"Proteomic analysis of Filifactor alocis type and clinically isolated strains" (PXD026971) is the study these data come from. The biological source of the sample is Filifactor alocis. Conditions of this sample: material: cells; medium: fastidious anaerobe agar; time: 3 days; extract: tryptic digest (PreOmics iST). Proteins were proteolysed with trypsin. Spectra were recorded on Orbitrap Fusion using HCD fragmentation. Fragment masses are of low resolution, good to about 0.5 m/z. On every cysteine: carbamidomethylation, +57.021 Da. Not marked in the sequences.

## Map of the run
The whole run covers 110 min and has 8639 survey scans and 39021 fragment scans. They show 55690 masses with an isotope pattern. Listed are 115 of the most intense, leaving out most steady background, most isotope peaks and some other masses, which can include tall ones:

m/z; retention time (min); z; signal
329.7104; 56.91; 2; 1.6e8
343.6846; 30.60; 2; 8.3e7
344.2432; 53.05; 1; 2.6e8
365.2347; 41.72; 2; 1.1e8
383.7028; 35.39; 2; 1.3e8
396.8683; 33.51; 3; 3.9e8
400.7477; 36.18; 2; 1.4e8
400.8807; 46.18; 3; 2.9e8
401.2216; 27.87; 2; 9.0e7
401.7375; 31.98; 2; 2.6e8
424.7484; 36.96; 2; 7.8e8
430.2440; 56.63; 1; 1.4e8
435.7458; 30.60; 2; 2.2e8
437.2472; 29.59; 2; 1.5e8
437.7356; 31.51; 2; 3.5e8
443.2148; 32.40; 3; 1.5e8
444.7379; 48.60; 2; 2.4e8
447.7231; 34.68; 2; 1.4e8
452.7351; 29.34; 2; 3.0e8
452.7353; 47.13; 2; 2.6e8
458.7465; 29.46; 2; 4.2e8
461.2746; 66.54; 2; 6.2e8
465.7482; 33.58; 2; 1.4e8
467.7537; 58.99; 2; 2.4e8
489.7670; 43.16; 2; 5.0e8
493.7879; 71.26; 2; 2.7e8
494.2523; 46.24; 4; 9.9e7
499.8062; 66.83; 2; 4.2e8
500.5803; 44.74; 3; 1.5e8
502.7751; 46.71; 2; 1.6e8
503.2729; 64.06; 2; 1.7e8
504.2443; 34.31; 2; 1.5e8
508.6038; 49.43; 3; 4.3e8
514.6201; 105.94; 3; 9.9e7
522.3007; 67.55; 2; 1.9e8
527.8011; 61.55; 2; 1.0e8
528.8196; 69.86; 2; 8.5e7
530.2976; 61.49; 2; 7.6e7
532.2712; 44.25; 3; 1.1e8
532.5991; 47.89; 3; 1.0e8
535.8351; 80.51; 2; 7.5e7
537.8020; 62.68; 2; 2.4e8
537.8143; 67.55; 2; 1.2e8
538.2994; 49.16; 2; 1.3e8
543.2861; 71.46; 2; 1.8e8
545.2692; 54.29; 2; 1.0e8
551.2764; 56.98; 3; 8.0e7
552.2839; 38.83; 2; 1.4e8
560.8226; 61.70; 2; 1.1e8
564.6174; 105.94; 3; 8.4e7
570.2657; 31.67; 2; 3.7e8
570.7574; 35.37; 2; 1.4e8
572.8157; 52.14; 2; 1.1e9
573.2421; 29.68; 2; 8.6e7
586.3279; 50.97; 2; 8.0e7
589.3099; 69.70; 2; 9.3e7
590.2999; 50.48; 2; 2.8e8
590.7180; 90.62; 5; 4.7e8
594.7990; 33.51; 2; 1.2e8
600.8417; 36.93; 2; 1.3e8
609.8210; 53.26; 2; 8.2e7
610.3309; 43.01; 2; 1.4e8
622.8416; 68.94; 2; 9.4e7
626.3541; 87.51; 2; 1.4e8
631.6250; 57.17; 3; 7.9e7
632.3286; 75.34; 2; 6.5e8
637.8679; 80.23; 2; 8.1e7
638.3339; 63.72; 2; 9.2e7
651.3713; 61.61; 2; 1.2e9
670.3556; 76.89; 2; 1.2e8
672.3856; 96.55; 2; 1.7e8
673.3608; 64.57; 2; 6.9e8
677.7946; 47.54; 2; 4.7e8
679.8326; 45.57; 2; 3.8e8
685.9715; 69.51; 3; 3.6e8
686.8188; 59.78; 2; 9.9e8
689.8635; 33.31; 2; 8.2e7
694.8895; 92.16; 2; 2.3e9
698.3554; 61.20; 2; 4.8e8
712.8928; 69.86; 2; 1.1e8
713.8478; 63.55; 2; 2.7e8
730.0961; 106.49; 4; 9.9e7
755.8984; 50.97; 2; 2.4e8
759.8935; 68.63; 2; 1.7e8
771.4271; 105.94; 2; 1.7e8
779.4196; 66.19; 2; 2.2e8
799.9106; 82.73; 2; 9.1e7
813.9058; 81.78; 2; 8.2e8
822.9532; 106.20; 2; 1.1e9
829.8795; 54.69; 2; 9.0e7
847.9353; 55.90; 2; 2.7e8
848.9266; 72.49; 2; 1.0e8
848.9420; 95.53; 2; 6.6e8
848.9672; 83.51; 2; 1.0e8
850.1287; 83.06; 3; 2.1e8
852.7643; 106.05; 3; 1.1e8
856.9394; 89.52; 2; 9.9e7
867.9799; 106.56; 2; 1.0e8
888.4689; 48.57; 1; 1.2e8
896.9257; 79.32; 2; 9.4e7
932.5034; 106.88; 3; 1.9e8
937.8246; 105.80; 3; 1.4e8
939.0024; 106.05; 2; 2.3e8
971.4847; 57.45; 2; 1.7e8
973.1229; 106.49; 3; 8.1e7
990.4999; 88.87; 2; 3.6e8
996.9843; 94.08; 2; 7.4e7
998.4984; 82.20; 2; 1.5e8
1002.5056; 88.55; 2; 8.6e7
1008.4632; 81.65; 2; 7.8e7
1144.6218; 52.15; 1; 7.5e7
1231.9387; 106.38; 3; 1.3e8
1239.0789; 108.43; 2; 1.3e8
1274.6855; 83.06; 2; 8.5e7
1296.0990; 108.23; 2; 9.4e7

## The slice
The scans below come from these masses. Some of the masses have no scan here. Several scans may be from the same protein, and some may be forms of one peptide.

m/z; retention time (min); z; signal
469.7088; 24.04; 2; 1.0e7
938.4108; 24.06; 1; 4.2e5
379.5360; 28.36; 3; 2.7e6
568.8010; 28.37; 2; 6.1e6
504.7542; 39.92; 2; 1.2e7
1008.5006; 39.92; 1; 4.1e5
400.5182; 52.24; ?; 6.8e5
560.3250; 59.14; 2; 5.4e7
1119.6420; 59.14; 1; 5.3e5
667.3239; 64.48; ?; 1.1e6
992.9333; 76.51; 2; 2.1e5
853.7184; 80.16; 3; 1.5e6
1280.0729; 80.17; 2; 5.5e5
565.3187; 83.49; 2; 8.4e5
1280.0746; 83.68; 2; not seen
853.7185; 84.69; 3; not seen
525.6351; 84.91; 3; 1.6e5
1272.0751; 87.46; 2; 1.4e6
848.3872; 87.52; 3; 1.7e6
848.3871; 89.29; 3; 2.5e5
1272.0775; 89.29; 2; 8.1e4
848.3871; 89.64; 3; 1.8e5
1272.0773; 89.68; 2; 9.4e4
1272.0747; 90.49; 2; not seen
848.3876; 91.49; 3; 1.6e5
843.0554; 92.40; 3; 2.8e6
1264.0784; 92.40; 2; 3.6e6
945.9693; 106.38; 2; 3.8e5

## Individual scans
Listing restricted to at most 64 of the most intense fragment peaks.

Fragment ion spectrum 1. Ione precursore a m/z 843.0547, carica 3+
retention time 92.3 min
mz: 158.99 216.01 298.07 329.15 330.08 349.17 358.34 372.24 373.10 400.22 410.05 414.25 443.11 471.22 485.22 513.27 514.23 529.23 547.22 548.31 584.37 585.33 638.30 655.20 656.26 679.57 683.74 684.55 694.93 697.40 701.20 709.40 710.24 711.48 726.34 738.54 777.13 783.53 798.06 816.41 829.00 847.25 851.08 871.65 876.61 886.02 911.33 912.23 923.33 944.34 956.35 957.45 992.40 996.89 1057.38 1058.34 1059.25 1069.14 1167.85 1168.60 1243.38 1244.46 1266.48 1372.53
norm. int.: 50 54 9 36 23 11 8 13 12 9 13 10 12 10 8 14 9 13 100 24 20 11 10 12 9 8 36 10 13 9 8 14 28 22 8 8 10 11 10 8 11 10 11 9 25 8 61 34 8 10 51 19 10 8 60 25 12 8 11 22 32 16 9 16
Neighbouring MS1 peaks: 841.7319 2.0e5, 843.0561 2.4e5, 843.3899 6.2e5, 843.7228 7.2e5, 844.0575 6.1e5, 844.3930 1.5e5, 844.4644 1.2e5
Fragment assignments: 349.17 [y3], 547.22 [y5], 710.24 [y6], 956.35 [y8], 1057.38 [y9], 1243.38 [y10], 1372.53 [y11], 216.01 [b2], 329.15 [b3], 513.27 [b5], 584.37 [b6], 655.20 [b7], 726.34 [b8], 638.30 [b7-NH3], 709.40 [b8-NH3], 1266.48 [b13-H2O], 414.25 [a4], 485.22 [a5], 529.23 [y5-H2O or y9^2], 158.99 [Imm-W], 548.31 [y5 iso1], 957.45 [y8 iso1], 1058.34 [y9 iso1], 1244.46 [y10 iso1]
Proposed sequence: TNLLAAAAGENEEWTDMYPTMAK
Posterior probability: 99%
Source protein: Rubredoxin (HMPREF0389_01209, D6GSX2)

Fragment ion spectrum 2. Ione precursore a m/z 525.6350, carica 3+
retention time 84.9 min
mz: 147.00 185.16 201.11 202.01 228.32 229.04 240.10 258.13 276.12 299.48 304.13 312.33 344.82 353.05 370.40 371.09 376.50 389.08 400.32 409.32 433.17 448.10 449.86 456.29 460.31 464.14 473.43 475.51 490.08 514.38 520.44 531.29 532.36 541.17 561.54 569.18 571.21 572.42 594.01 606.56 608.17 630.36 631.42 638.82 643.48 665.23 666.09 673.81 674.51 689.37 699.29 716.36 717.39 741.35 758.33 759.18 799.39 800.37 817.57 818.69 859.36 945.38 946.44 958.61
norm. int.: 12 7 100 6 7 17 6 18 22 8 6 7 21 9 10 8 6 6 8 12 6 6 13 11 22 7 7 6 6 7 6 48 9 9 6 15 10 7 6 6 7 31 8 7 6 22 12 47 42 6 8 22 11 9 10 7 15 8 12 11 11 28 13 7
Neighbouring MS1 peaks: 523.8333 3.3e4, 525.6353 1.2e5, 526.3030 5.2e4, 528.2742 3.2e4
Fragment assignments: 147.00 [y1], 276.12 [y2], 389.08 [y3], 460.31 [y4], 531.29 [y5], 630.36 [y6], 758.33 [y7], 859.36 [y8], 673.81 [y12^2], 449.86 [y12^3], 229.04 [b2], 456.29 [b4], 569.18 [b5], 716.36 [b6], 817.57 [b7], 409.32 [b7^2], 945.38 [b8], 473.43 [b8^2], 594.01 [b11^2], 258.13 [y2-H2O], 741.35 [y7-NH3], 699.29 [b6-NH3], 799.39 [b7-H2O], 400.32 [b7-H2O^2], 201.11 [a2], 532.36 [y5 iso1], 631.42 [y6 iso1], 717.39 [b6 iso1], 800.37 [b7-H2O iso1], 946.44 [b8 iso1]
Proposed sequence: DIARLFTQVAAIEK
Posterior probability: 99%
Source protein: Rubredoxin (HMPREF0389_01209, D6GSX2)

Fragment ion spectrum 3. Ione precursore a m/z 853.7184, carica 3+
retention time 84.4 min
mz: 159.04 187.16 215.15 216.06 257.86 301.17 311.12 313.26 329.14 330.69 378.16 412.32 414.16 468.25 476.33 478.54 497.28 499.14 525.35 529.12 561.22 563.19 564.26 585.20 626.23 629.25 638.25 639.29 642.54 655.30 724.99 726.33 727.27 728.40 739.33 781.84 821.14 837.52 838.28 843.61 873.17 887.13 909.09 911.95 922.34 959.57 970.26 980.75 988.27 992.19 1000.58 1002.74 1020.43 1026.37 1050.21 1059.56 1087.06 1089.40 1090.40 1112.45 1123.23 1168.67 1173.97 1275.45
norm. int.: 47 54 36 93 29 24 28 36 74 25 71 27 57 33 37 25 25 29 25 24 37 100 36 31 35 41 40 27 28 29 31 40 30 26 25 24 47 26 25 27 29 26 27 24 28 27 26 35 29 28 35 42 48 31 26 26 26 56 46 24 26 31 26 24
Against scan 1, the neutral mass is about 31.99 Da heavier. Shared peaks include scan 1's b2, b3 and b7. Shifted by that mass: scan 1's y9 to 1089.40, y10 to 1275.45.
Fragment assignments: 563.19 [y5], 1089.40 [y9], 1275.45 [y10], 1059.56 [y19^2], 216.06 [b2], 329.14 [b3], 655.30 [b7], 1026.37 [b11], 970.26 [y8-H2O], 311.12 [b3-H2O], 301.17 [a3], 638.25 [y10^2 or b7-NH3], 726.33 [y6 or b8], 988.27 [y8 or y17^2], 159.04 [Imm-W], 564.26 [y5 iso1], 1090.40 [y9 iso1]
Proposed sequence: TNLLAAAAGENEEWTDM[+15.9949]YPTM[+15.9949]AK
Posterior probability: 99%
Source protein: Rubredoxin (HMPREF0389_01209, D6GSX2)

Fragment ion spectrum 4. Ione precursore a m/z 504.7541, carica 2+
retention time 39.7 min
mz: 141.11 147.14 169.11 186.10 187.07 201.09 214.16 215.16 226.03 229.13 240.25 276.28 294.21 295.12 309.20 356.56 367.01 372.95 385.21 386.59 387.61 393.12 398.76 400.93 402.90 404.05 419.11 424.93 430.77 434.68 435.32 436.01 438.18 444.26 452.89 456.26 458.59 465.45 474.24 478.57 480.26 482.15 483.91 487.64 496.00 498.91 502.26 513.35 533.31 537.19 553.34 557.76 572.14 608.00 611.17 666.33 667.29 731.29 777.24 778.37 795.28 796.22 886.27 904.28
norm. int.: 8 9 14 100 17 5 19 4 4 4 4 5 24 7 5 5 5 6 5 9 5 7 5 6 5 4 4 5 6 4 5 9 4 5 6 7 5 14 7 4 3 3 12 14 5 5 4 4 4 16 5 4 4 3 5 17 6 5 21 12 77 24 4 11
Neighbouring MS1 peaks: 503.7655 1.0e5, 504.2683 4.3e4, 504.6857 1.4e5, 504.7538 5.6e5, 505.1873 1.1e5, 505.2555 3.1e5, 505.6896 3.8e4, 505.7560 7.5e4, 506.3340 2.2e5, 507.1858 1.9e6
Fragment assignments: 147.14 [y1], 294.21 [y2], 393.12 [y3], 480.26 [y4], 537.19 [y5], 666.33 [y6], 795.28 [y7], 214.16 [b2], 777.24 [y7-H2O], 186.10 [a2], 667.29 [y6 iso1], 778.37 [y7-H2O iso1], 796.22 [y7 iso1]
Proposed sequence: NVEEGSVFK
Posterior probability: 99%
Source protein: Rubredoxin (HMPREF0389_01209, D6GSX2)

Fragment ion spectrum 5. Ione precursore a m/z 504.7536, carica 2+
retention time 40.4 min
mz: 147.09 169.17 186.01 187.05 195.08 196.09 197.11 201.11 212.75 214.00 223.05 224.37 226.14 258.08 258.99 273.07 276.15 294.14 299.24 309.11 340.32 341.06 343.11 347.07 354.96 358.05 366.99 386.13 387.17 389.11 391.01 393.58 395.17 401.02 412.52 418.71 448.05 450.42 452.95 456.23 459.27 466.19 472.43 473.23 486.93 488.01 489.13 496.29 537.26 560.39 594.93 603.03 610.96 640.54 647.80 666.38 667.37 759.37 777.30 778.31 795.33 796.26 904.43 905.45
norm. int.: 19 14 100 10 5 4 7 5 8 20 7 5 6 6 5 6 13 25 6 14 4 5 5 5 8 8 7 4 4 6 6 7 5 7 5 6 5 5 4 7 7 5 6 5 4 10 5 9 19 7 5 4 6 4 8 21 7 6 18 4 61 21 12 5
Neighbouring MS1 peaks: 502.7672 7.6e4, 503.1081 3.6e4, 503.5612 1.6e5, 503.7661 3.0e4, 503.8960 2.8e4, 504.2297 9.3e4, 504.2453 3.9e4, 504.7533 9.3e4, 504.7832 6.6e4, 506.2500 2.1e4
The same precursor as scan 4. Shared peaks include that scan's b2, y1, y2, y5, y6 and y7.
Fragment assignments: 147.09 [y1], 294.14 [y2], 537.26 [y5], 666.38 [y6], 795.33 [y7], 214.00 [b2], 343.11 [b3], 276.15 [y2-H2O], 777.30 [y7-H2O], 197.11 [b2-NH3], 186.01 [a2], 667.37 [y6 iso1], 796.26 [y7 iso1]
Proposed sequence: NVEEGSVFK
Posterior probability: 99%
Source protein: Rubredoxin (HMPREF0389_01209, D6GSX2)

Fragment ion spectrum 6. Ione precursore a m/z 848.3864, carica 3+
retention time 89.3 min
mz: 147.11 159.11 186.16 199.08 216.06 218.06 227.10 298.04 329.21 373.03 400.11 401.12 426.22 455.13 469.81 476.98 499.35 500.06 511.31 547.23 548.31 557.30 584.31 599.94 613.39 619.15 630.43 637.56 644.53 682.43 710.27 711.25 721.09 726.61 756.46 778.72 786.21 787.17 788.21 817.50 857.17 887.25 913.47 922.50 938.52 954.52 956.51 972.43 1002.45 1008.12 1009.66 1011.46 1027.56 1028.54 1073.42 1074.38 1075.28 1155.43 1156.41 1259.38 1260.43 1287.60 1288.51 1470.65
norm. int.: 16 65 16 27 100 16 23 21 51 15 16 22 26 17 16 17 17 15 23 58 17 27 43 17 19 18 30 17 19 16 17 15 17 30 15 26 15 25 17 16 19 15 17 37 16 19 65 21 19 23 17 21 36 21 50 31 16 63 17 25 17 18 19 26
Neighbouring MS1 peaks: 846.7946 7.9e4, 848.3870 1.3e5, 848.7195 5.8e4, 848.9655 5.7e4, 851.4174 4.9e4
Relative to scan 3, the neutral mass is about 16.00 Da lighter. The peaks in common include that scan's b2 and b3. Moved by the same mass: scan 3's y5 to 547.23, y9 to 1073.42, y10 to 1259.38.
Fragment assignments: 147.11 [y1], 218.06 [y2], 547.23 [y5], 710.27 [y6], 972.43 [y8], 1073.42 [y9], 1259.38 [y10], 630.43 [y10^2], 216.06 [b2], 329.21 [b3], 584.31 [b6], 1470.65 [b14], 786.21 [b15^2], 199.08 [b2-NH3], 1155.43 [b12 or y21-H2O^2], 159.11 [Imm-W], 548.31 [y5 iso1], 1074.38 [y9 iso1], 1260.43 [y10 iso1]
Proposed sequence: TNLLAAAAGENEEWTDM[+15.9949]YPTMAK
Posterior probability: 99%
Source protein: Rubredoxin (HMPREF0389_01209, D6GSX2)

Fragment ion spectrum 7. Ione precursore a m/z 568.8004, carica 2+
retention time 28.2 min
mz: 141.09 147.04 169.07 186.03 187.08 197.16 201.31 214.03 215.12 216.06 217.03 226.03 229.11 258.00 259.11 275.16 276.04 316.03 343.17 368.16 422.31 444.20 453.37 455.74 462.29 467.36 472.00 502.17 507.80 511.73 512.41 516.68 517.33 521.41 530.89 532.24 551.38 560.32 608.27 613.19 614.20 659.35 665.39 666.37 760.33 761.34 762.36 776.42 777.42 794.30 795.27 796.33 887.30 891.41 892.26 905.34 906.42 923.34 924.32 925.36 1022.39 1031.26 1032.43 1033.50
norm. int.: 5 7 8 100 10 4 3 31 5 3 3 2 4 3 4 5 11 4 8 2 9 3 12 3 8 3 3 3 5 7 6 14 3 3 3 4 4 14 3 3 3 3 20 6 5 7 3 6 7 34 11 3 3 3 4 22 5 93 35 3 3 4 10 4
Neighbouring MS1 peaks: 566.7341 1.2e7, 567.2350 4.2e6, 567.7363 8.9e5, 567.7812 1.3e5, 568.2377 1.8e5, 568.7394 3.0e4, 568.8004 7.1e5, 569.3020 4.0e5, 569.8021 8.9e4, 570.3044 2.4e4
Against scan 4, the neutral mass is about 128.09 Da heavier. Recurring here: that scan's b2 and y1. Shifted by that mass: scan 4's y2 to 422.31 (y3 here), y3 to 521.41 (y4 here), y4 to 608.27 (y5 here), y5 to 665.39 (y6 here), y6 to 794.30 (y7 here).
Fragment assignments: 147.04 [y1], 275.16 [y2], 422.31 [y3], 521.41 [y4], 608.27 [y5], 665.39 [y6], 794.30 [y7], 923.34 [y8], 1022.39 [y9], 214.03 [b2], 343.17 [b3], 472.00 [b4], 776.42 [y7-H2O], 777.42 [y7-NH3], 905.34 [y8-H2O], 453.37 [y8-H2O^2], 197.16 [b2-NH3], 186.03 [a2], 444.20 [a4], 666.37 [y6 iso1], 795.27 [y7 iso1], 924.32 [y8 iso1]
Proposed sequence: NVEEGSVFKK
Posterior probability: 99%
Source protein: Rubredoxin (HMPREF0389_01209, D6GSX2)

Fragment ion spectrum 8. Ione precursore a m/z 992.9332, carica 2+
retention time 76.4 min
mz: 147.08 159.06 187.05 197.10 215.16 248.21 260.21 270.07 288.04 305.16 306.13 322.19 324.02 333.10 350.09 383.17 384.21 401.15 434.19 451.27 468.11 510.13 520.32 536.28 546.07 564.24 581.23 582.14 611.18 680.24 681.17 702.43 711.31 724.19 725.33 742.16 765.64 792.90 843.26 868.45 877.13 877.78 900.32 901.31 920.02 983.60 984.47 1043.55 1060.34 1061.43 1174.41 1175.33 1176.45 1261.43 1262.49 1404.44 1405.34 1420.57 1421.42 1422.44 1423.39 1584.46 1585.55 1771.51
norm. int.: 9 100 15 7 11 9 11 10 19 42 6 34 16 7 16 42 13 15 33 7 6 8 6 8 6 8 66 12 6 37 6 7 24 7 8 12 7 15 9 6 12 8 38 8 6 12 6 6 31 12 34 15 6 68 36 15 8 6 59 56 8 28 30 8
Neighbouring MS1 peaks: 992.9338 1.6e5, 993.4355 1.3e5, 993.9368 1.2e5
Fragment assignments: 147.08 [y1], 248.21 [y2], 305.16 [y3], 434.19 [y4], 581.23 [y5], 680.24 [y6], 843.26 [y7], 900.32 [y8], 1060.34 [y9], 1174.41 [y10], 1261.43 [y11], 1421.42 [y12], 711.31 [y12^2], 1584.46 [y13], 792.90 [y13^2], 215.16 [b2], 401.15 [b3], 724.19 [b5], 1404.44 [b11], 288.04 [y3-NH3], 197.10 [b2-H2O], 383.17 [b3-H2O], 546.07 [b4-H2O], 187.05 [a2], 536.28 [a4], 983.60 [precursor-H2O^2], 159.06 [Imm-W], 384.21 [b3-H2O iso1], 582.14 [y5 iso1], 681.17 [y6 iso1], 901.31 [y8 iso1], 1061.43 [y9 iso1], 1175.33 [y10 iso1], 1262.49 [y11 iso1], 1405.34 [b11 iso1], 1422.44 [y12 iso1], 1585.55 [y13 iso1]
Proposed sequence: ITWYCSNCGYVFEGTK
Posterior probability: 99%
Source protein: Rubredoxin (HMPREF0389_01209, D6GSX2)

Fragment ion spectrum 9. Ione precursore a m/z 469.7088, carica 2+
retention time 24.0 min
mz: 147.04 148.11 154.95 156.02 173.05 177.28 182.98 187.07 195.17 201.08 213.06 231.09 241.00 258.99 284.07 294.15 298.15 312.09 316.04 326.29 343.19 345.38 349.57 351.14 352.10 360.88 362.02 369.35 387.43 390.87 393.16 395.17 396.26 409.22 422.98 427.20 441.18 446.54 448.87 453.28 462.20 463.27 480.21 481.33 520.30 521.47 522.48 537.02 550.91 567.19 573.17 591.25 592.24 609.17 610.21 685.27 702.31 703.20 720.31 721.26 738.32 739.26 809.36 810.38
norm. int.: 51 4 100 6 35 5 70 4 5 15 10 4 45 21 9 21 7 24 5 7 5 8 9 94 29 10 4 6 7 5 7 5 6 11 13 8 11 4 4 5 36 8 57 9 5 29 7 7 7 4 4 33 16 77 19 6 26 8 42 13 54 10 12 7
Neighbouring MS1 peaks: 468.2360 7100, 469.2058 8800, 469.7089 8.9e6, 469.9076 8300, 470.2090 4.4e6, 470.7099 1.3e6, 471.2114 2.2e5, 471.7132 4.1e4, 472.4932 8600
Fragment assignments: 147.04 [y1], 294.15 [y2], 351.14 [y3], 480.21 [y4], 241.00 [y4^2], 609.17 [y5], 738.32 [y6], 809.36 [y7], 201.08 [b2], 182.98 [b2-H2O], 312.09 [b3-H2O], 441.18 [b4-H2O], 173.05 [a2], 352.10 [y3 iso1], 481.33 [y4 iso1], 610.21 [y5 iso1], 739.26 [y6 iso1], 810.38 [y7 iso1]
Proposed sequence: EAEEEGFK
Posterior probability: 99%
Source protein: Rubredoxin (HMPREF0389_01209, D6GSX2)

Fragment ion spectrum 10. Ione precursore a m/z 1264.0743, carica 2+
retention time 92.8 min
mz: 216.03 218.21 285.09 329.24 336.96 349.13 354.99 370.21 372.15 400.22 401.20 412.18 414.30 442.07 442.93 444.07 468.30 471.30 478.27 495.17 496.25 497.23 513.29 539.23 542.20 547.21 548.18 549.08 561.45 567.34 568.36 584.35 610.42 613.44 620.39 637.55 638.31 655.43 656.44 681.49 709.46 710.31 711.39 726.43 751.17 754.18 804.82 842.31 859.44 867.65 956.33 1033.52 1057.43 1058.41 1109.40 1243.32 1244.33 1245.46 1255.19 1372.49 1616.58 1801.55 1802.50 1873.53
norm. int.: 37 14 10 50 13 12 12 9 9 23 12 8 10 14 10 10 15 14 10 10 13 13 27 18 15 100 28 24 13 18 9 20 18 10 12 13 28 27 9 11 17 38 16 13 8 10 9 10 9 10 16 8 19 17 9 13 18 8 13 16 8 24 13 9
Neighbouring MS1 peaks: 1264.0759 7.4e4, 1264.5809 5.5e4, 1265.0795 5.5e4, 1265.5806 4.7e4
The same neutral mass as scan 1, in a different charge state. The peaks in common include that scan's b7, b8, y3, y5, y6, y8, y9 and y11.
Fragment assignments: 218.21 [y2], 349.13 [y3], 547.21 [y5], 710.31 [y6], 956.33 [y8], 1057.43 [y9], 1372.49 [y11], 1801.55 [y15], 216.03 [b2], 329.24 [b3], 513.29 [b5], 584.35 [b6], 655.43 [b7], 726.43 [b8], 495.17 [b5-H2O], 496.25 [b5-NH3], 567.34 [b6-NH3], 638.31 [b7-NH3], 709.46 [b8-NH3], 414.30 [a4], 1255.19 [precursor-H2O^2], 548.18 [y5 iso1], 568.36 [b6-NH3 iso1], 656.44 [b7 iso1], 711.39 [y6 iso1], 1802.50 [y15 iso1]
Proposed sequence: TNLLAAAAGENEEWTDMYPTMAK
Posterior probability: 99%
Source protein: Rubredoxin (HMPREF0389_01209, D6GSX2)

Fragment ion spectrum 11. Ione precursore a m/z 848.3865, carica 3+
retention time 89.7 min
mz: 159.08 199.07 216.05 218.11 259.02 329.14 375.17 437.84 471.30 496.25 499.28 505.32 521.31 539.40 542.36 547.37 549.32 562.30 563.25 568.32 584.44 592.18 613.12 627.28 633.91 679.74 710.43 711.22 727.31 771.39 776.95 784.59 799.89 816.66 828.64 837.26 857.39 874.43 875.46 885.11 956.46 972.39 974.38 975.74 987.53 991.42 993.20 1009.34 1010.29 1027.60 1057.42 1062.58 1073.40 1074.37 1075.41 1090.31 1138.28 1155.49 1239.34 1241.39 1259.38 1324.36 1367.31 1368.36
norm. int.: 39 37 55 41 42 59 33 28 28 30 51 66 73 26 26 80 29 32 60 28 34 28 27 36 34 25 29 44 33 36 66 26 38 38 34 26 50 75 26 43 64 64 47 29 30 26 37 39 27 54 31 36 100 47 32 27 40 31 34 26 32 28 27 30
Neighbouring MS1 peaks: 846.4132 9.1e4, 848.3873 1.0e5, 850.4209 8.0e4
Same precursor as scan 6 and at about the same time. Shared peaks include scan 6's b3, b6, y2, y5, y6, y8, y9 and y10.
Fragment assignments: 218.11 [y2], 547.37 [y5], 710.43 [y6], 857.39 [y7], 972.39 [y8], 1073.40 [y9], 1259.38 [y10], 816.66 [y13^2], 216.05 [b2], 329.14 [b3], 584.44 [b6], 1155.49 [b12], 199.07 [b2-NH3], 496.25 [b5-NH3], 633.91 [b13-H2O^2], 159.08 [Imm-W], 1074.37 [y9 iso1]
Proposed sequence: TNLLAAAAGENEEWTDM[+15.9949]YPTMAK
Posterior probability: 80%
Other possibilities: TNLLAAAAGENEEWTDMYPTM[+15.9949]AK (20%)
Same sequence; the site is what is uncertain.
Source protein: Rubredoxin (HMPREF0389_01209, D6GSX2)

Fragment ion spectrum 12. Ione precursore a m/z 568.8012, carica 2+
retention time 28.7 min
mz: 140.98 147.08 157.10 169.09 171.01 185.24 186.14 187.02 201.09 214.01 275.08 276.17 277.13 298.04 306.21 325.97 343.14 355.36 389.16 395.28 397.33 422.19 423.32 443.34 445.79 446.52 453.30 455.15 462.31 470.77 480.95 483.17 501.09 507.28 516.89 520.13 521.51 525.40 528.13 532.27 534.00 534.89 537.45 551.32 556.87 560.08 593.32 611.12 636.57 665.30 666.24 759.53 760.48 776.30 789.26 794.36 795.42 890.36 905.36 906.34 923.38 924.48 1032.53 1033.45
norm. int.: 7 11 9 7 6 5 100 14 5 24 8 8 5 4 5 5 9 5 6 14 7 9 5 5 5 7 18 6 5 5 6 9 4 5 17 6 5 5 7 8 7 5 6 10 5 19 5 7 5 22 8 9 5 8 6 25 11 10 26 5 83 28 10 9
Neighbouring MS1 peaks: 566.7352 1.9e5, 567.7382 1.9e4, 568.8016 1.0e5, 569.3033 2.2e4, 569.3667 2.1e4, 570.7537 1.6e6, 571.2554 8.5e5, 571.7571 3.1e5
The same precursor as scan 7. The peaks in common include scan 7's b2, b3, y1, y2, y3, y6, y7 and y8.
Fragment assignments: 147.08 [y1], 275.08 [y2], 422.19 [y3], 665.30 [y6], 794.36 [y7], 923.38 [y8], 462.31 [y8^2], 214.01 [b2], 343.14 [b3], 776.30 [y7-H2O], 905.36 [y8-H2O], 453.30 [y8-H2O^2], 325.97 [b3-NH3], 455.15 [b4-NH3], 186.14 [a2], 666.24 [y6 iso1], 795.42 [y7 iso1], 924.48 [y8 iso1]
Proposed sequence: NVEEGSVFKK
Posterior probability: 99%
Source protein: Rubredoxin (HMPREF0389_01209, D6GSX2)

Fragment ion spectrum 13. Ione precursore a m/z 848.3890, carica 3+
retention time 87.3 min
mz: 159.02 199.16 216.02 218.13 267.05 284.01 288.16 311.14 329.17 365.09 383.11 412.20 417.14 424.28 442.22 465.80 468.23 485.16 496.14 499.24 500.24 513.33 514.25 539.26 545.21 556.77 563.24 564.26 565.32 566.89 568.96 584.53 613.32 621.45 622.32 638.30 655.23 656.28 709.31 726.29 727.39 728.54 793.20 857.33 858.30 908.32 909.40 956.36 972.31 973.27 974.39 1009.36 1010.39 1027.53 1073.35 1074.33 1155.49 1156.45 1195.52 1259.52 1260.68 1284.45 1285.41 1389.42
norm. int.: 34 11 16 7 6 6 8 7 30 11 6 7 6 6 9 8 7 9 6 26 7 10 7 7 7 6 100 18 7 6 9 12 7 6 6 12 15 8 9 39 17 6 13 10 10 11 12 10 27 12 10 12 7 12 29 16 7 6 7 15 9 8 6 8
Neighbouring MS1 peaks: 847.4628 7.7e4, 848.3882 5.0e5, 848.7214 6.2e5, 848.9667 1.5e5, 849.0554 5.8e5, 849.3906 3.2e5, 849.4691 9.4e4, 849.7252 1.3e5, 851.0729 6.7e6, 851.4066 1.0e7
Same precursor as scan 6, but 2 min earlier. A modification may sit on another residue here, which would move the fragments between the two sites. Recurring here: scan 6's b2, b3, y2, y8, y9 and y10.
Fragment assignments: 218.13 [y2], 365.09 [y3], 563.24 [y5], 726.29 [y6], 857.33 [y7], 972.31 [y8], 1073.35 [y9], 1259.52 [y10], 216.02 [b2], 329.17 [b3], 442.22 [b4], 513.33 [b5], 655.23 [b7], 1155.49 [b12], 1284.45 [b13], 545.21 [y5-H2O], 311.14 [b3-H2O], 424.28 [b4-H2O], 496.14 [b5-NH3], 638.30 [b7-NH3], 709.31 [b8-NH3 or y6-NH3], 909.40 [y15^2 or b17^2], 159.02 [Imm-W], 564.26 [y5 iso1], 656.28 [b7 iso1], 727.39 [y6 iso1], 973.27 [y8 iso1], 1074.33 [y9 iso1], 1156.45 [b12 iso1], 1260.68 [y10 iso1], 1285.41 [b13 iso1]
Proposed sequence: TNLLAAAAGENEEWTDMYPTM[+15.9949]AK
Posterior probability: 99%
Source protein: Rubredoxin (HMPREF0389_01209, D6GSX2)

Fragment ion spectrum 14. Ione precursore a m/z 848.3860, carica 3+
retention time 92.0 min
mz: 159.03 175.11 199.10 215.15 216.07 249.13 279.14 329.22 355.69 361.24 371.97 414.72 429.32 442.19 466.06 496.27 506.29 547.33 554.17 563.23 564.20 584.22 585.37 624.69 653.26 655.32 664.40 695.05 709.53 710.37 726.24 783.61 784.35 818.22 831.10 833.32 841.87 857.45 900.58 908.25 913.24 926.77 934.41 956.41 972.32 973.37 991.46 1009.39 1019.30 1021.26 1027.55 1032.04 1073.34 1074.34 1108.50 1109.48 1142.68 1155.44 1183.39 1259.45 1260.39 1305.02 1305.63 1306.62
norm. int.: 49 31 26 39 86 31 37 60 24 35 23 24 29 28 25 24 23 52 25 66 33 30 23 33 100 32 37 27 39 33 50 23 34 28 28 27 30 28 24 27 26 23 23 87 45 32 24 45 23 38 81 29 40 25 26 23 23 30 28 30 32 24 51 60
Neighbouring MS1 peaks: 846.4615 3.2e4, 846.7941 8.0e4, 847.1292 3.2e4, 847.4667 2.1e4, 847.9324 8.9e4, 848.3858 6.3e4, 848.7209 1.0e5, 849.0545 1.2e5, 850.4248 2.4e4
Same precursor as scan 6, but 3 min later. A modification may sit on another residue here, which would move the fragments between the two sites. The peaks in common include that scan's b2, b3, b6, y8, y9 and y10.
Fragment assignments: 466.06 [y4], 563.23 [y5], 726.24 [y6], 857.45 [y7], 429.32 [y7^2], 972.32 [y8], 1073.34 [y9], 1259.45 [y10], 695.05 [y11^2], 216.07 [b2], 329.22 [b3], 442.19 [b4], 584.22 [b6], 655.32 [b7], 1155.44 [b12], 199.10 [b2-NH3], 496.27 [b5-NH3], 900.58 [b17-H2O^2 or y15-H2O^2], 159.03 [Imm-W], 564.20 [y5 iso1], 973.37 [y8 iso1], 1074.34 [y9 iso1]
Proposed sequence: TNLLAAAAGENEEWTDMYPTM[+15.9949]AK
Posterior probability: 50%
Other possibilities: TNLLAAAAGENEEWTDM[+15.9949]YPTMAK (50%)
Same sequence; the site is what is uncertain.
Source protein: Rubredoxin (HMPREF0389_01209, D6GSX2)

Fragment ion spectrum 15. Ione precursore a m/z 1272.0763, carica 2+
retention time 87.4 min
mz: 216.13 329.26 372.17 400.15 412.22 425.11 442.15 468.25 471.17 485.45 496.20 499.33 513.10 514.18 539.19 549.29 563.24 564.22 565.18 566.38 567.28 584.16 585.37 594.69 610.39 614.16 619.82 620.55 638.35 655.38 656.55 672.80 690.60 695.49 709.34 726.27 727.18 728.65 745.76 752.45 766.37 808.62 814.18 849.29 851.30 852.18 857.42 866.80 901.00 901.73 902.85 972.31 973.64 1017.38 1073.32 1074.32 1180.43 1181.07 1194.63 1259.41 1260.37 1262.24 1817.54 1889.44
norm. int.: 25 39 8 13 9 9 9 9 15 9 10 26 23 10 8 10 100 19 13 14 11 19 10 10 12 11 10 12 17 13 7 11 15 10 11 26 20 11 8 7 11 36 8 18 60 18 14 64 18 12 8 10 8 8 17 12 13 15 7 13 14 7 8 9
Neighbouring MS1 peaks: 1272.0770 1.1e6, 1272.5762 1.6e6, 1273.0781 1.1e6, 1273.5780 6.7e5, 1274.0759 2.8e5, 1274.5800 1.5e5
The same neutral mass as scan 6, in a different charge state, but 2 min earlier. A modification may sit on another residue here, which would move the fragments between the two sites. The peaks in common include scan 6's b2, b3, b6, y8, y9 and y10.
Fragment assignments: 563.24 [y5], 857.42 [y7], 972.31 [y8], 1073.32 [y9], 1259.41 [y10], 216.13 [b2], 329.26 [b3], 442.15 [b4], 513.10 [b5], 584.16 [b6], 655.38 [b7], 425.11 [b4-NH3], 496.20 [b5-NH3], 566.38 [b6-H2O], 638.35 [b7-NH3], 709.34 [b8-NH3], 766.37 [b9-NH3], 726.27 [y6 or b8], 514.18 [b5 iso1], 564.22 [y5 iso1], 656.55 [b7 iso1], 1074.32 [y9 iso1]
Proposed sequence: TNLLAAAAGENEEWTDMYPTM[+15.9949]AK
Posterior probability: 99%
Source protein: Rubredoxin (HMPREF0389_01209, D6GSX2)

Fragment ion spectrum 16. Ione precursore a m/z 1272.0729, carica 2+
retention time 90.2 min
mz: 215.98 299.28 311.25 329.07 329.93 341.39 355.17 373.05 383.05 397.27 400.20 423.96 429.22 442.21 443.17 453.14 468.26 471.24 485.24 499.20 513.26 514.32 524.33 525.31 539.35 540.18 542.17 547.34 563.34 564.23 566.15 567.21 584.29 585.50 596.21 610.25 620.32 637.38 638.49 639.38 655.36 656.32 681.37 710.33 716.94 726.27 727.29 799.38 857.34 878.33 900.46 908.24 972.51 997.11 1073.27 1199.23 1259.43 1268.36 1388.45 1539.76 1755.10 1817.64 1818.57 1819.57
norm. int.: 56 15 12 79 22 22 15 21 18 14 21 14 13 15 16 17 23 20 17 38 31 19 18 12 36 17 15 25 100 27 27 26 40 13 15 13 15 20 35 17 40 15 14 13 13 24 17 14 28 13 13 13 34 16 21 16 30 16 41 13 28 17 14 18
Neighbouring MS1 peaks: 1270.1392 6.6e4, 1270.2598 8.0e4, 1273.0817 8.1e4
The same neutral mass as scan 6, at another charge. A modification may sit on another residue here, which would move the fragments between the two sites. Recurring here: that scan's b2, b3, b6, y8, y9 and y10.
Fragment assignments: 563.34 [y5], 857.34 [y7], 972.51 [y8], 1073.27 [y9], 1259.43 [y10], 1388.45 [y11], 1817.64 [y15], 215.98 [b2], 329.07 [b3], 442.21 [b4], 513.26 [b5], 584.29 [b6], 655.36 [b7], 900.46 [y15-H2O^2], 566.15 [b6-H2O], 637.38 [b7-H2O], 485.24 [a5], 726.27 [y6 or b8], 564.23 [y5 iso1], 656.32 [b7 iso1], 1818.57 [y15 iso1]
Proposed sequence: TNLLAAAAGENEEWTDMYPTM[+15.9949]AK
Posterior probability: 50%
Other possibilities: TNLLAAAAGENEEWTDM[+15.9949]YPTMAK (45%)
Same sequence; the site is what is uncertain.
Source protein: Rubredoxin (HMPREF0389_01209, D6GSX2)

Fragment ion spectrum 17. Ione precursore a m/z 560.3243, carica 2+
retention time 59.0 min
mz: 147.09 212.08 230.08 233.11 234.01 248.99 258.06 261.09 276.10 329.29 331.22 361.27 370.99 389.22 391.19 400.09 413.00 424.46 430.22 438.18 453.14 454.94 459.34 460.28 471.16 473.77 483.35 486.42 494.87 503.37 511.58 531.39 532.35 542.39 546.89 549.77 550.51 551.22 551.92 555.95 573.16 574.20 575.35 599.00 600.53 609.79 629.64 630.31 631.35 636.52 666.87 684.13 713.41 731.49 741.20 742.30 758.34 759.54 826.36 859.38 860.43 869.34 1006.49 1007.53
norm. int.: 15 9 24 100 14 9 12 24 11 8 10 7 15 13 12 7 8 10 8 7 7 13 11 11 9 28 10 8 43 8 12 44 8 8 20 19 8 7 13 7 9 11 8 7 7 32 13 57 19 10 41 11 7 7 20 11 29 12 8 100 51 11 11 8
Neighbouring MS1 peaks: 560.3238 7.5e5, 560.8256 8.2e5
Relative to scan 2, the neutral mass is about 455.25 Da lighter. The peaks in common include scan 2's y1, y2, y3, y5, y6, y7 and y8. Moved by the same mass: that scan's b6 to 261.09 (b2 here).
Fragment assignments: 147.09 [y1], 276.10 [y2], 389.22 [y3], 531.39 [y5], 630.31 [y6], 758.34 [y7], 859.38 [y8], 430.22 [y8^2], 1006.49 [y9], 261.09 [b2], 731.49 [b7], 258.06 [y2-H2O], 494.87 [y9-H2O^2], 713.41 [b7-H2O], 826.36 [b8-H2O], 233.11 [a2], 551.22 [precursor-H2O^2], 532.35 [y5 iso1], 631.35 [y6 iso1], 860.43 [y8 iso1], 1007.53 [y9 iso1]
Proposed sequence: LFTQVAAIEK
Posterior probability: 99%
Source protein: Rubredoxin (HMPREF0389_01209, D6GSX2)

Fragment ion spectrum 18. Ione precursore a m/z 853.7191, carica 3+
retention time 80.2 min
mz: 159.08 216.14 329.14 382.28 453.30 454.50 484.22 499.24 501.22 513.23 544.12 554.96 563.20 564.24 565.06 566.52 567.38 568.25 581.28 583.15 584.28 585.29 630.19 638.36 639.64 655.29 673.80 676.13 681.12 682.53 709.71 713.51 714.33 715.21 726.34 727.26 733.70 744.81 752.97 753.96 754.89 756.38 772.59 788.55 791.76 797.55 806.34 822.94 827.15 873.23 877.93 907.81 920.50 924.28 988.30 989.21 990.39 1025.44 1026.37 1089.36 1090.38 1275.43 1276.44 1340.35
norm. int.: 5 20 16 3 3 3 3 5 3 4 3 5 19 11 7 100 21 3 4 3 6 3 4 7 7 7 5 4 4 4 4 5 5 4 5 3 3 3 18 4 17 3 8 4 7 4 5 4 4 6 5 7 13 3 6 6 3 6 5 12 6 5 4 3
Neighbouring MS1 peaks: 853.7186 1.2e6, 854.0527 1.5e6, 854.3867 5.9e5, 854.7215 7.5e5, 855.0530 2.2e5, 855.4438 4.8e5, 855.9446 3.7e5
The same precursor as scan 3, but 4 min earlier. Recurring here: scan 3's b2, b3, b7, y5, y9 and y10.
Fragment assignments: 563.20 [y5], 873.23 [y7], 1089.36 [y9], 1275.43 [y10], 216.14 [b2], 329.14 [b3], 513.23 [b5], 584.28 [b6], 655.29 [b7], 159.08 [Imm-W], 585.29 [b6 iso1], 1090.38 [y9 iso1], 1276.44 [y10 iso1]
Proposed sequence: TNLLAAAAGENEEWTDM[+15.9949]YPTM[+15.9949]AK
Posterior probability: 99%
Source protein: Rubredoxin (HMPREF0389_01209, D6GSX2)

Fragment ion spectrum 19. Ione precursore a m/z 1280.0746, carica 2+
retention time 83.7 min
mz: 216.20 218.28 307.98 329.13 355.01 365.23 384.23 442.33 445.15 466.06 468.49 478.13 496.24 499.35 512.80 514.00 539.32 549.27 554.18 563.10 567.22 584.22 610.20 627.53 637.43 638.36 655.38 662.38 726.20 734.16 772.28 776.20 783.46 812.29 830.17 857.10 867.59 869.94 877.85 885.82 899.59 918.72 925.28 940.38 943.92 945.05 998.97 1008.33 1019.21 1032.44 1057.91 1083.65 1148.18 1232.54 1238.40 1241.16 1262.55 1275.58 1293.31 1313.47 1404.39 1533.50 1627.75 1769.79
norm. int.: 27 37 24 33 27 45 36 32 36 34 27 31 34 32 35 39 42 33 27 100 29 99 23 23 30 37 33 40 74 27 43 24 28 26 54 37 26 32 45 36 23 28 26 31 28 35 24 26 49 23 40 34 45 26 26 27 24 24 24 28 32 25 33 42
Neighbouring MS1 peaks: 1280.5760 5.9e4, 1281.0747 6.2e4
The same neutral mass as scan 18, at another charge, but 4 min later. Recurring here: scan 18's b2, b3, b6, b7, y5 and y10.
Fragment assignments: 218.28 [y2], 365.23 [y3], 466.06 [y4], 563.10 [y5], 1275.58 [y10], 1404.39 [y11], 1533.50 [y12], 216.20 [b2], 329.13 [b3], 442.33 [b4], 584.22 [b6], 655.38 [b7], 783.46 [b9], 943.92 [y16-H2O^2], 496.24 [b5-NH3], 567.22 [b6-NH3], 637.43 [b7-H2O], 1008.33 [b11-H2O], 726.20 [y6 or b8]
Proposed sequence: TNLLAAAAGENEEWTDM[+15.9949]YPTM[+15.9949]AK
Posterior probability: 95%
Source protein: Rubredoxin (HMPREF0389_01209, D6GSX2)

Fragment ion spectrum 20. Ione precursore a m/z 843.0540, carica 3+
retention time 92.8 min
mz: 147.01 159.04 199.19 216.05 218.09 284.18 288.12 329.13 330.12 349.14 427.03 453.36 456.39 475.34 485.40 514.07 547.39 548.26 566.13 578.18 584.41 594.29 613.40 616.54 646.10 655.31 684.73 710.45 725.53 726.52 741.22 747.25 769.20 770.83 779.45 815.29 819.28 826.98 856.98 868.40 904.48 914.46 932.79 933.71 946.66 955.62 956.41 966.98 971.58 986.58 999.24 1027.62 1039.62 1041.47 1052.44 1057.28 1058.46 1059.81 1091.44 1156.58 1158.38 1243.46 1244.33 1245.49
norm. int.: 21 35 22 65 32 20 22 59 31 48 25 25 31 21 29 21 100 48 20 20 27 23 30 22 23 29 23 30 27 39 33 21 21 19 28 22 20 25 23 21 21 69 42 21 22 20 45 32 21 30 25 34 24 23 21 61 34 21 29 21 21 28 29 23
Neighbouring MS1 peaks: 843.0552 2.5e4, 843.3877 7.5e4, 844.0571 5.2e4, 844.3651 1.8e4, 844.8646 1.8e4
Same precursor as scan 1. Recurring here: that scan's b7, b8, y3, y5, y6, y8, y9 and y10.
Fragment assignments: 147.01 [y1], 218.09 [y2], 349.14 [y3], 547.39 [y5], 710.45 [y6], 956.41 [y8], 1057.28 [y9], 1243.46 [y10], 1156.58 [y21^2], 216.05 [b2], 329.13 [b3], 584.41 [b6], 655.31 [b7], 726.52 [b8], 514.07 [b11^2], 578.18 [b12^2], 1039.62 [b19^2], 159.04 [Imm-W], 548.26 [y5 iso1], 1058.46 [y9 iso1]
Proposed sequence: TNLLAAAAGENEEWTDMYPTMAK
Posterior probability: 99%
Source protein: Rubredoxin (HMPREF0389_01209, D6GSX2)

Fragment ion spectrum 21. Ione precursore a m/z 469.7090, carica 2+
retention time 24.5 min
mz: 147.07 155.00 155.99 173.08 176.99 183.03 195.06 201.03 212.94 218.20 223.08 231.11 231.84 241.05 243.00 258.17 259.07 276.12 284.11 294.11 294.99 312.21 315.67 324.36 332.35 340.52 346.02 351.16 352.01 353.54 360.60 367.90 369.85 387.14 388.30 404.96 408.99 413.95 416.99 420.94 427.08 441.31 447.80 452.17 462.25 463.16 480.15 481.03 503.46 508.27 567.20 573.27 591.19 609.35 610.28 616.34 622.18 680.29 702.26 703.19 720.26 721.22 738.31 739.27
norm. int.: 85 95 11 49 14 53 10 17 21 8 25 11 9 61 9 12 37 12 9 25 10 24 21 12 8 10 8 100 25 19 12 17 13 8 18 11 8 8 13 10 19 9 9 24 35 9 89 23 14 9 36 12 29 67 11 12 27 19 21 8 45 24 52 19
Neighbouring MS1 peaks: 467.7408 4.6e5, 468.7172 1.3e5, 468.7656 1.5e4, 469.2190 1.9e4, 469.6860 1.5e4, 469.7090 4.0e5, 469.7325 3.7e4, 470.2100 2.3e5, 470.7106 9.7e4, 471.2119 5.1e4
Same precursor as scan 9 and at about the same time. Shared peaks include that scan's b2, y1, y2, y3, y4, y4^2, y5 and y6.
Fragment assignments: 147.07 [y1], 294.11 [y2], 351.16 [y3], 480.15 [y4], 241.05 [y4^2], 609.35 [y5], 738.31 [y6], 201.03 [b2], 276.12 [y2-H2O], 591.19 [y5-H2O], 183.03 [b2-H2O], 173.08 [a2], 352.01 [y3 iso1], 481.03 [y4 iso1], 610.28 [y5 iso1], 739.27 [y6 iso1]
Proposed sequence: EAEEEGFK
Posterior probability: 99%
Source protein: Rubredoxin (HMPREF0389_01209, D6GSX2)

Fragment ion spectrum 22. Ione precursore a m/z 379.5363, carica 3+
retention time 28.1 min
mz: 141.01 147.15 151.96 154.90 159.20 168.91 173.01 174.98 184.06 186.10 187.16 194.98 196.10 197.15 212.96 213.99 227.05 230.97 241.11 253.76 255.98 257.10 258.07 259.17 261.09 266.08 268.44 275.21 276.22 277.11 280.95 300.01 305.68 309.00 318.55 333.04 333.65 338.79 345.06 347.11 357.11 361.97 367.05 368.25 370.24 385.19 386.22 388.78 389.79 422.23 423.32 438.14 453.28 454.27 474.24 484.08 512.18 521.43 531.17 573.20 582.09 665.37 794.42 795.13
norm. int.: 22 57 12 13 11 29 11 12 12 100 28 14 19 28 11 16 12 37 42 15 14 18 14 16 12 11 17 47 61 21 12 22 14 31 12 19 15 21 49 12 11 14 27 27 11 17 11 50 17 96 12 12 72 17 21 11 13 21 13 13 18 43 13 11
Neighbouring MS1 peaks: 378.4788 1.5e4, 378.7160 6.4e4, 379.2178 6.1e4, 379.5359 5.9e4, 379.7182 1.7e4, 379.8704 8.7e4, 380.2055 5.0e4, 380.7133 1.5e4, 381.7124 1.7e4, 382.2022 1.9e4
Same neutral mass as scan 12, at another charge. Shared peaks include that scan's y1, y2, y3, y6 and y7.
Fragment assignments: 147.15 [y1], 275.21 [y2], 422.23 [y3], 521.43 [y4], 665.37 [y6], 794.42 [y7], 196.10 [b2-H2O], 197.15 [b2-NH3], 186.10 [a2], 309.00 [b6^2 or y8^3], 423.32 [y3 iso1]
Proposed sequence: NVEEGSVFKK
Posterior probability: 99%
Source protein: Rubredoxin (HMPREF0389_01209, D6GSX2)

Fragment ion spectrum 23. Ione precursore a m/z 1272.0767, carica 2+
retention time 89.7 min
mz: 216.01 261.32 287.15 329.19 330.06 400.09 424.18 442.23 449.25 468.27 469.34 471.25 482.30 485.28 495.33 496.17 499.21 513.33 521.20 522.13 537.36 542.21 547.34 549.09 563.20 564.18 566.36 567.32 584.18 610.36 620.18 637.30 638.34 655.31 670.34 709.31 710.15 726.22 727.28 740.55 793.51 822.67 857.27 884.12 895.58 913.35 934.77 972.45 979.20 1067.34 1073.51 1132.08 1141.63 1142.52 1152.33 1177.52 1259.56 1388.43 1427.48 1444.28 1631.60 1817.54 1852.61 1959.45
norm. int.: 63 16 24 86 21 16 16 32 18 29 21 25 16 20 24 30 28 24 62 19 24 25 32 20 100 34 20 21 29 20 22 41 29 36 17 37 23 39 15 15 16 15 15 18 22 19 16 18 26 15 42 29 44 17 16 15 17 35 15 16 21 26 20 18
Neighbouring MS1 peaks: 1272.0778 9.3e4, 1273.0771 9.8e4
The same precursor as scan 15, but 2 min later. Shared peaks include scan 15's b5, b6, b7, y5, y7, y8, y9 and y10.
Fragment assignments: 563.20 [y5], 857.27 [y7], 972.45 [y8], 1073.51 [y9], 1259.56 [y10], 1388.43 [y11], 1631.60 [y13], 1817.54 [y15], 216.01 [b2], 329.19 [b3], 442.23 [b4], 513.33 [b5], 584.18 [b6], 655.31 [b7], 449.25 [y4-NH3], 424.18 [b4-H2O], 495.33 [b5-H2O], 496.17 [b5-NH3], 566.36 [b6-H2O], 567.32 [b6-NH3], 637.30 [b7-H2O], 709.31 [b8-NH3], 485.28 [a5], 726.22 [y6 or b8], 564.18 [y5 iso1]
Proposed sequence: TNLLAAAAGENEEWTDMYPTM[+15.9949]AK
Posterior probability: 85%
Other possibilities: TNLLAAAAGENEEWTDM[+15.9949]YPTMAK (15%)
Same sequence; the site is what is uncertain.
Source protein: Rubredoxin (HMPREF0389_01209, D6GSX2)

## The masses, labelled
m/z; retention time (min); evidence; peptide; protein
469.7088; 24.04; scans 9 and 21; EAEEEGFK; Rubredoxin (D6GSX2)
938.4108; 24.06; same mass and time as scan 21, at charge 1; EAEEEGFK; Rubredoxin (D6GSX2)
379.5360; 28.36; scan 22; NVEEGSVFKK; Rubredoxin (D6GSX2)
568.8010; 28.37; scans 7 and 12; NVEEGSVFKK; Rubredoxin (D6GSX2)
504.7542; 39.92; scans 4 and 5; NVEEGSVFK; Rubredoxin (D6GSX2)
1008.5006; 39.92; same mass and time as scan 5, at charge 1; NVEEGSVFK; Rubredoxin (D6GSX2)
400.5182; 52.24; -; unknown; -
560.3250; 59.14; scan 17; LFTQVAAIEK; Rubredoxin (D6GSX2)
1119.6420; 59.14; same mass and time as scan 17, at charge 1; LFTQVAAIEK; Rubredoxin (D6GSX2)
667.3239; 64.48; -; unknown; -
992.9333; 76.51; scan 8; ITWYCSNCGYVFEGTK; Rubredoxin (D6GSX2)
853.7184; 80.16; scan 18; TNLLAAAAGENEEWTDM[+15.9949]YPTM[+15.9949]AK; Rubredoxin (D6GSX2)
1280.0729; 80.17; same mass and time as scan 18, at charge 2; TNLLAAAAGENEEWTDM[+15.9949]YPTM[+15.9949]AK; Rubredoxin (D6GSX2)
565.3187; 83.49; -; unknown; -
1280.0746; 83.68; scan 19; TNLLAAAAGENEEWTDM[+15.9949]YPTM[+15.9949]AK; Rubredoxin (D6GSX2)
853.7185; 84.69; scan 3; TNLLAAAAGENEEWTDM[+15.9949]YPTM[+15.9949]AK; Rubredoxin (D6GSX2)
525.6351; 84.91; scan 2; DIARLFTQVAAIEK; Rubredoxin (D6GSX2)
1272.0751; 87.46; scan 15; TNLLAAAAGENEEWTDMYPTM[+15.9949]AK; Rubredoxin (D6GSX2)
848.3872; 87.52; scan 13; TNLLAAAAGENEEWTDMYPTM[+15.9949]AK; Rubredoxin (D6GSX2)
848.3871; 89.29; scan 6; TNLLAAAAGENEEWTDM[+15.9949]YPTMAK; Rubredoxin (D6GSX2)
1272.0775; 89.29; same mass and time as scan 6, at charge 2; TNLLAAAAGENEEWTDM[+15.9949]YPTMAK; Rubredoxin (D6GSX2)
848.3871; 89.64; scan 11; TNLLAAAAGENEEWTDM[+15.9949]YPTMAK (site uncertain); Rubredoxin (D6GSX2)
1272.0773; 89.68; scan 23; TNLLAAAAGENEEWTDMYPTM[+15.9949]AK (site uncertain); Rubredoxin (D6GSX2)
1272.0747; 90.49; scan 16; TNLLAAAAGENEEWTDMYPTM[+15.9949]AK (site uncertain); Rubredoxin (D6GSX2)
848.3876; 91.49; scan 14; TNLLAAAAGENEEWTDMYPTM[+15.9949]AK (site uncertain); Rubredoxin (D6GSX2)
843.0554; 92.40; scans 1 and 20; TNLLAAAAGENEEWTDMYPTMAK; Rubredoxin (D6GSX2)
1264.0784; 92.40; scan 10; TNLLAAAAGENEEWTDMYPTMAK; Rubredoxin (D6GSX2)
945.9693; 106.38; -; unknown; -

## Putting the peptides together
- Scans 1, 2, 3, 4, 5, 6, 7, 8, 9, 10, 11, 12, 13, 14, 15, 16, 17, 18, 19, 20, 21, 22 and 23: 7 peptides of Rubredoxin (HMPREF0389_01209, D6GSX2). These scans cover residues 78-122, 134-143 and 147-162 of its 185 residues.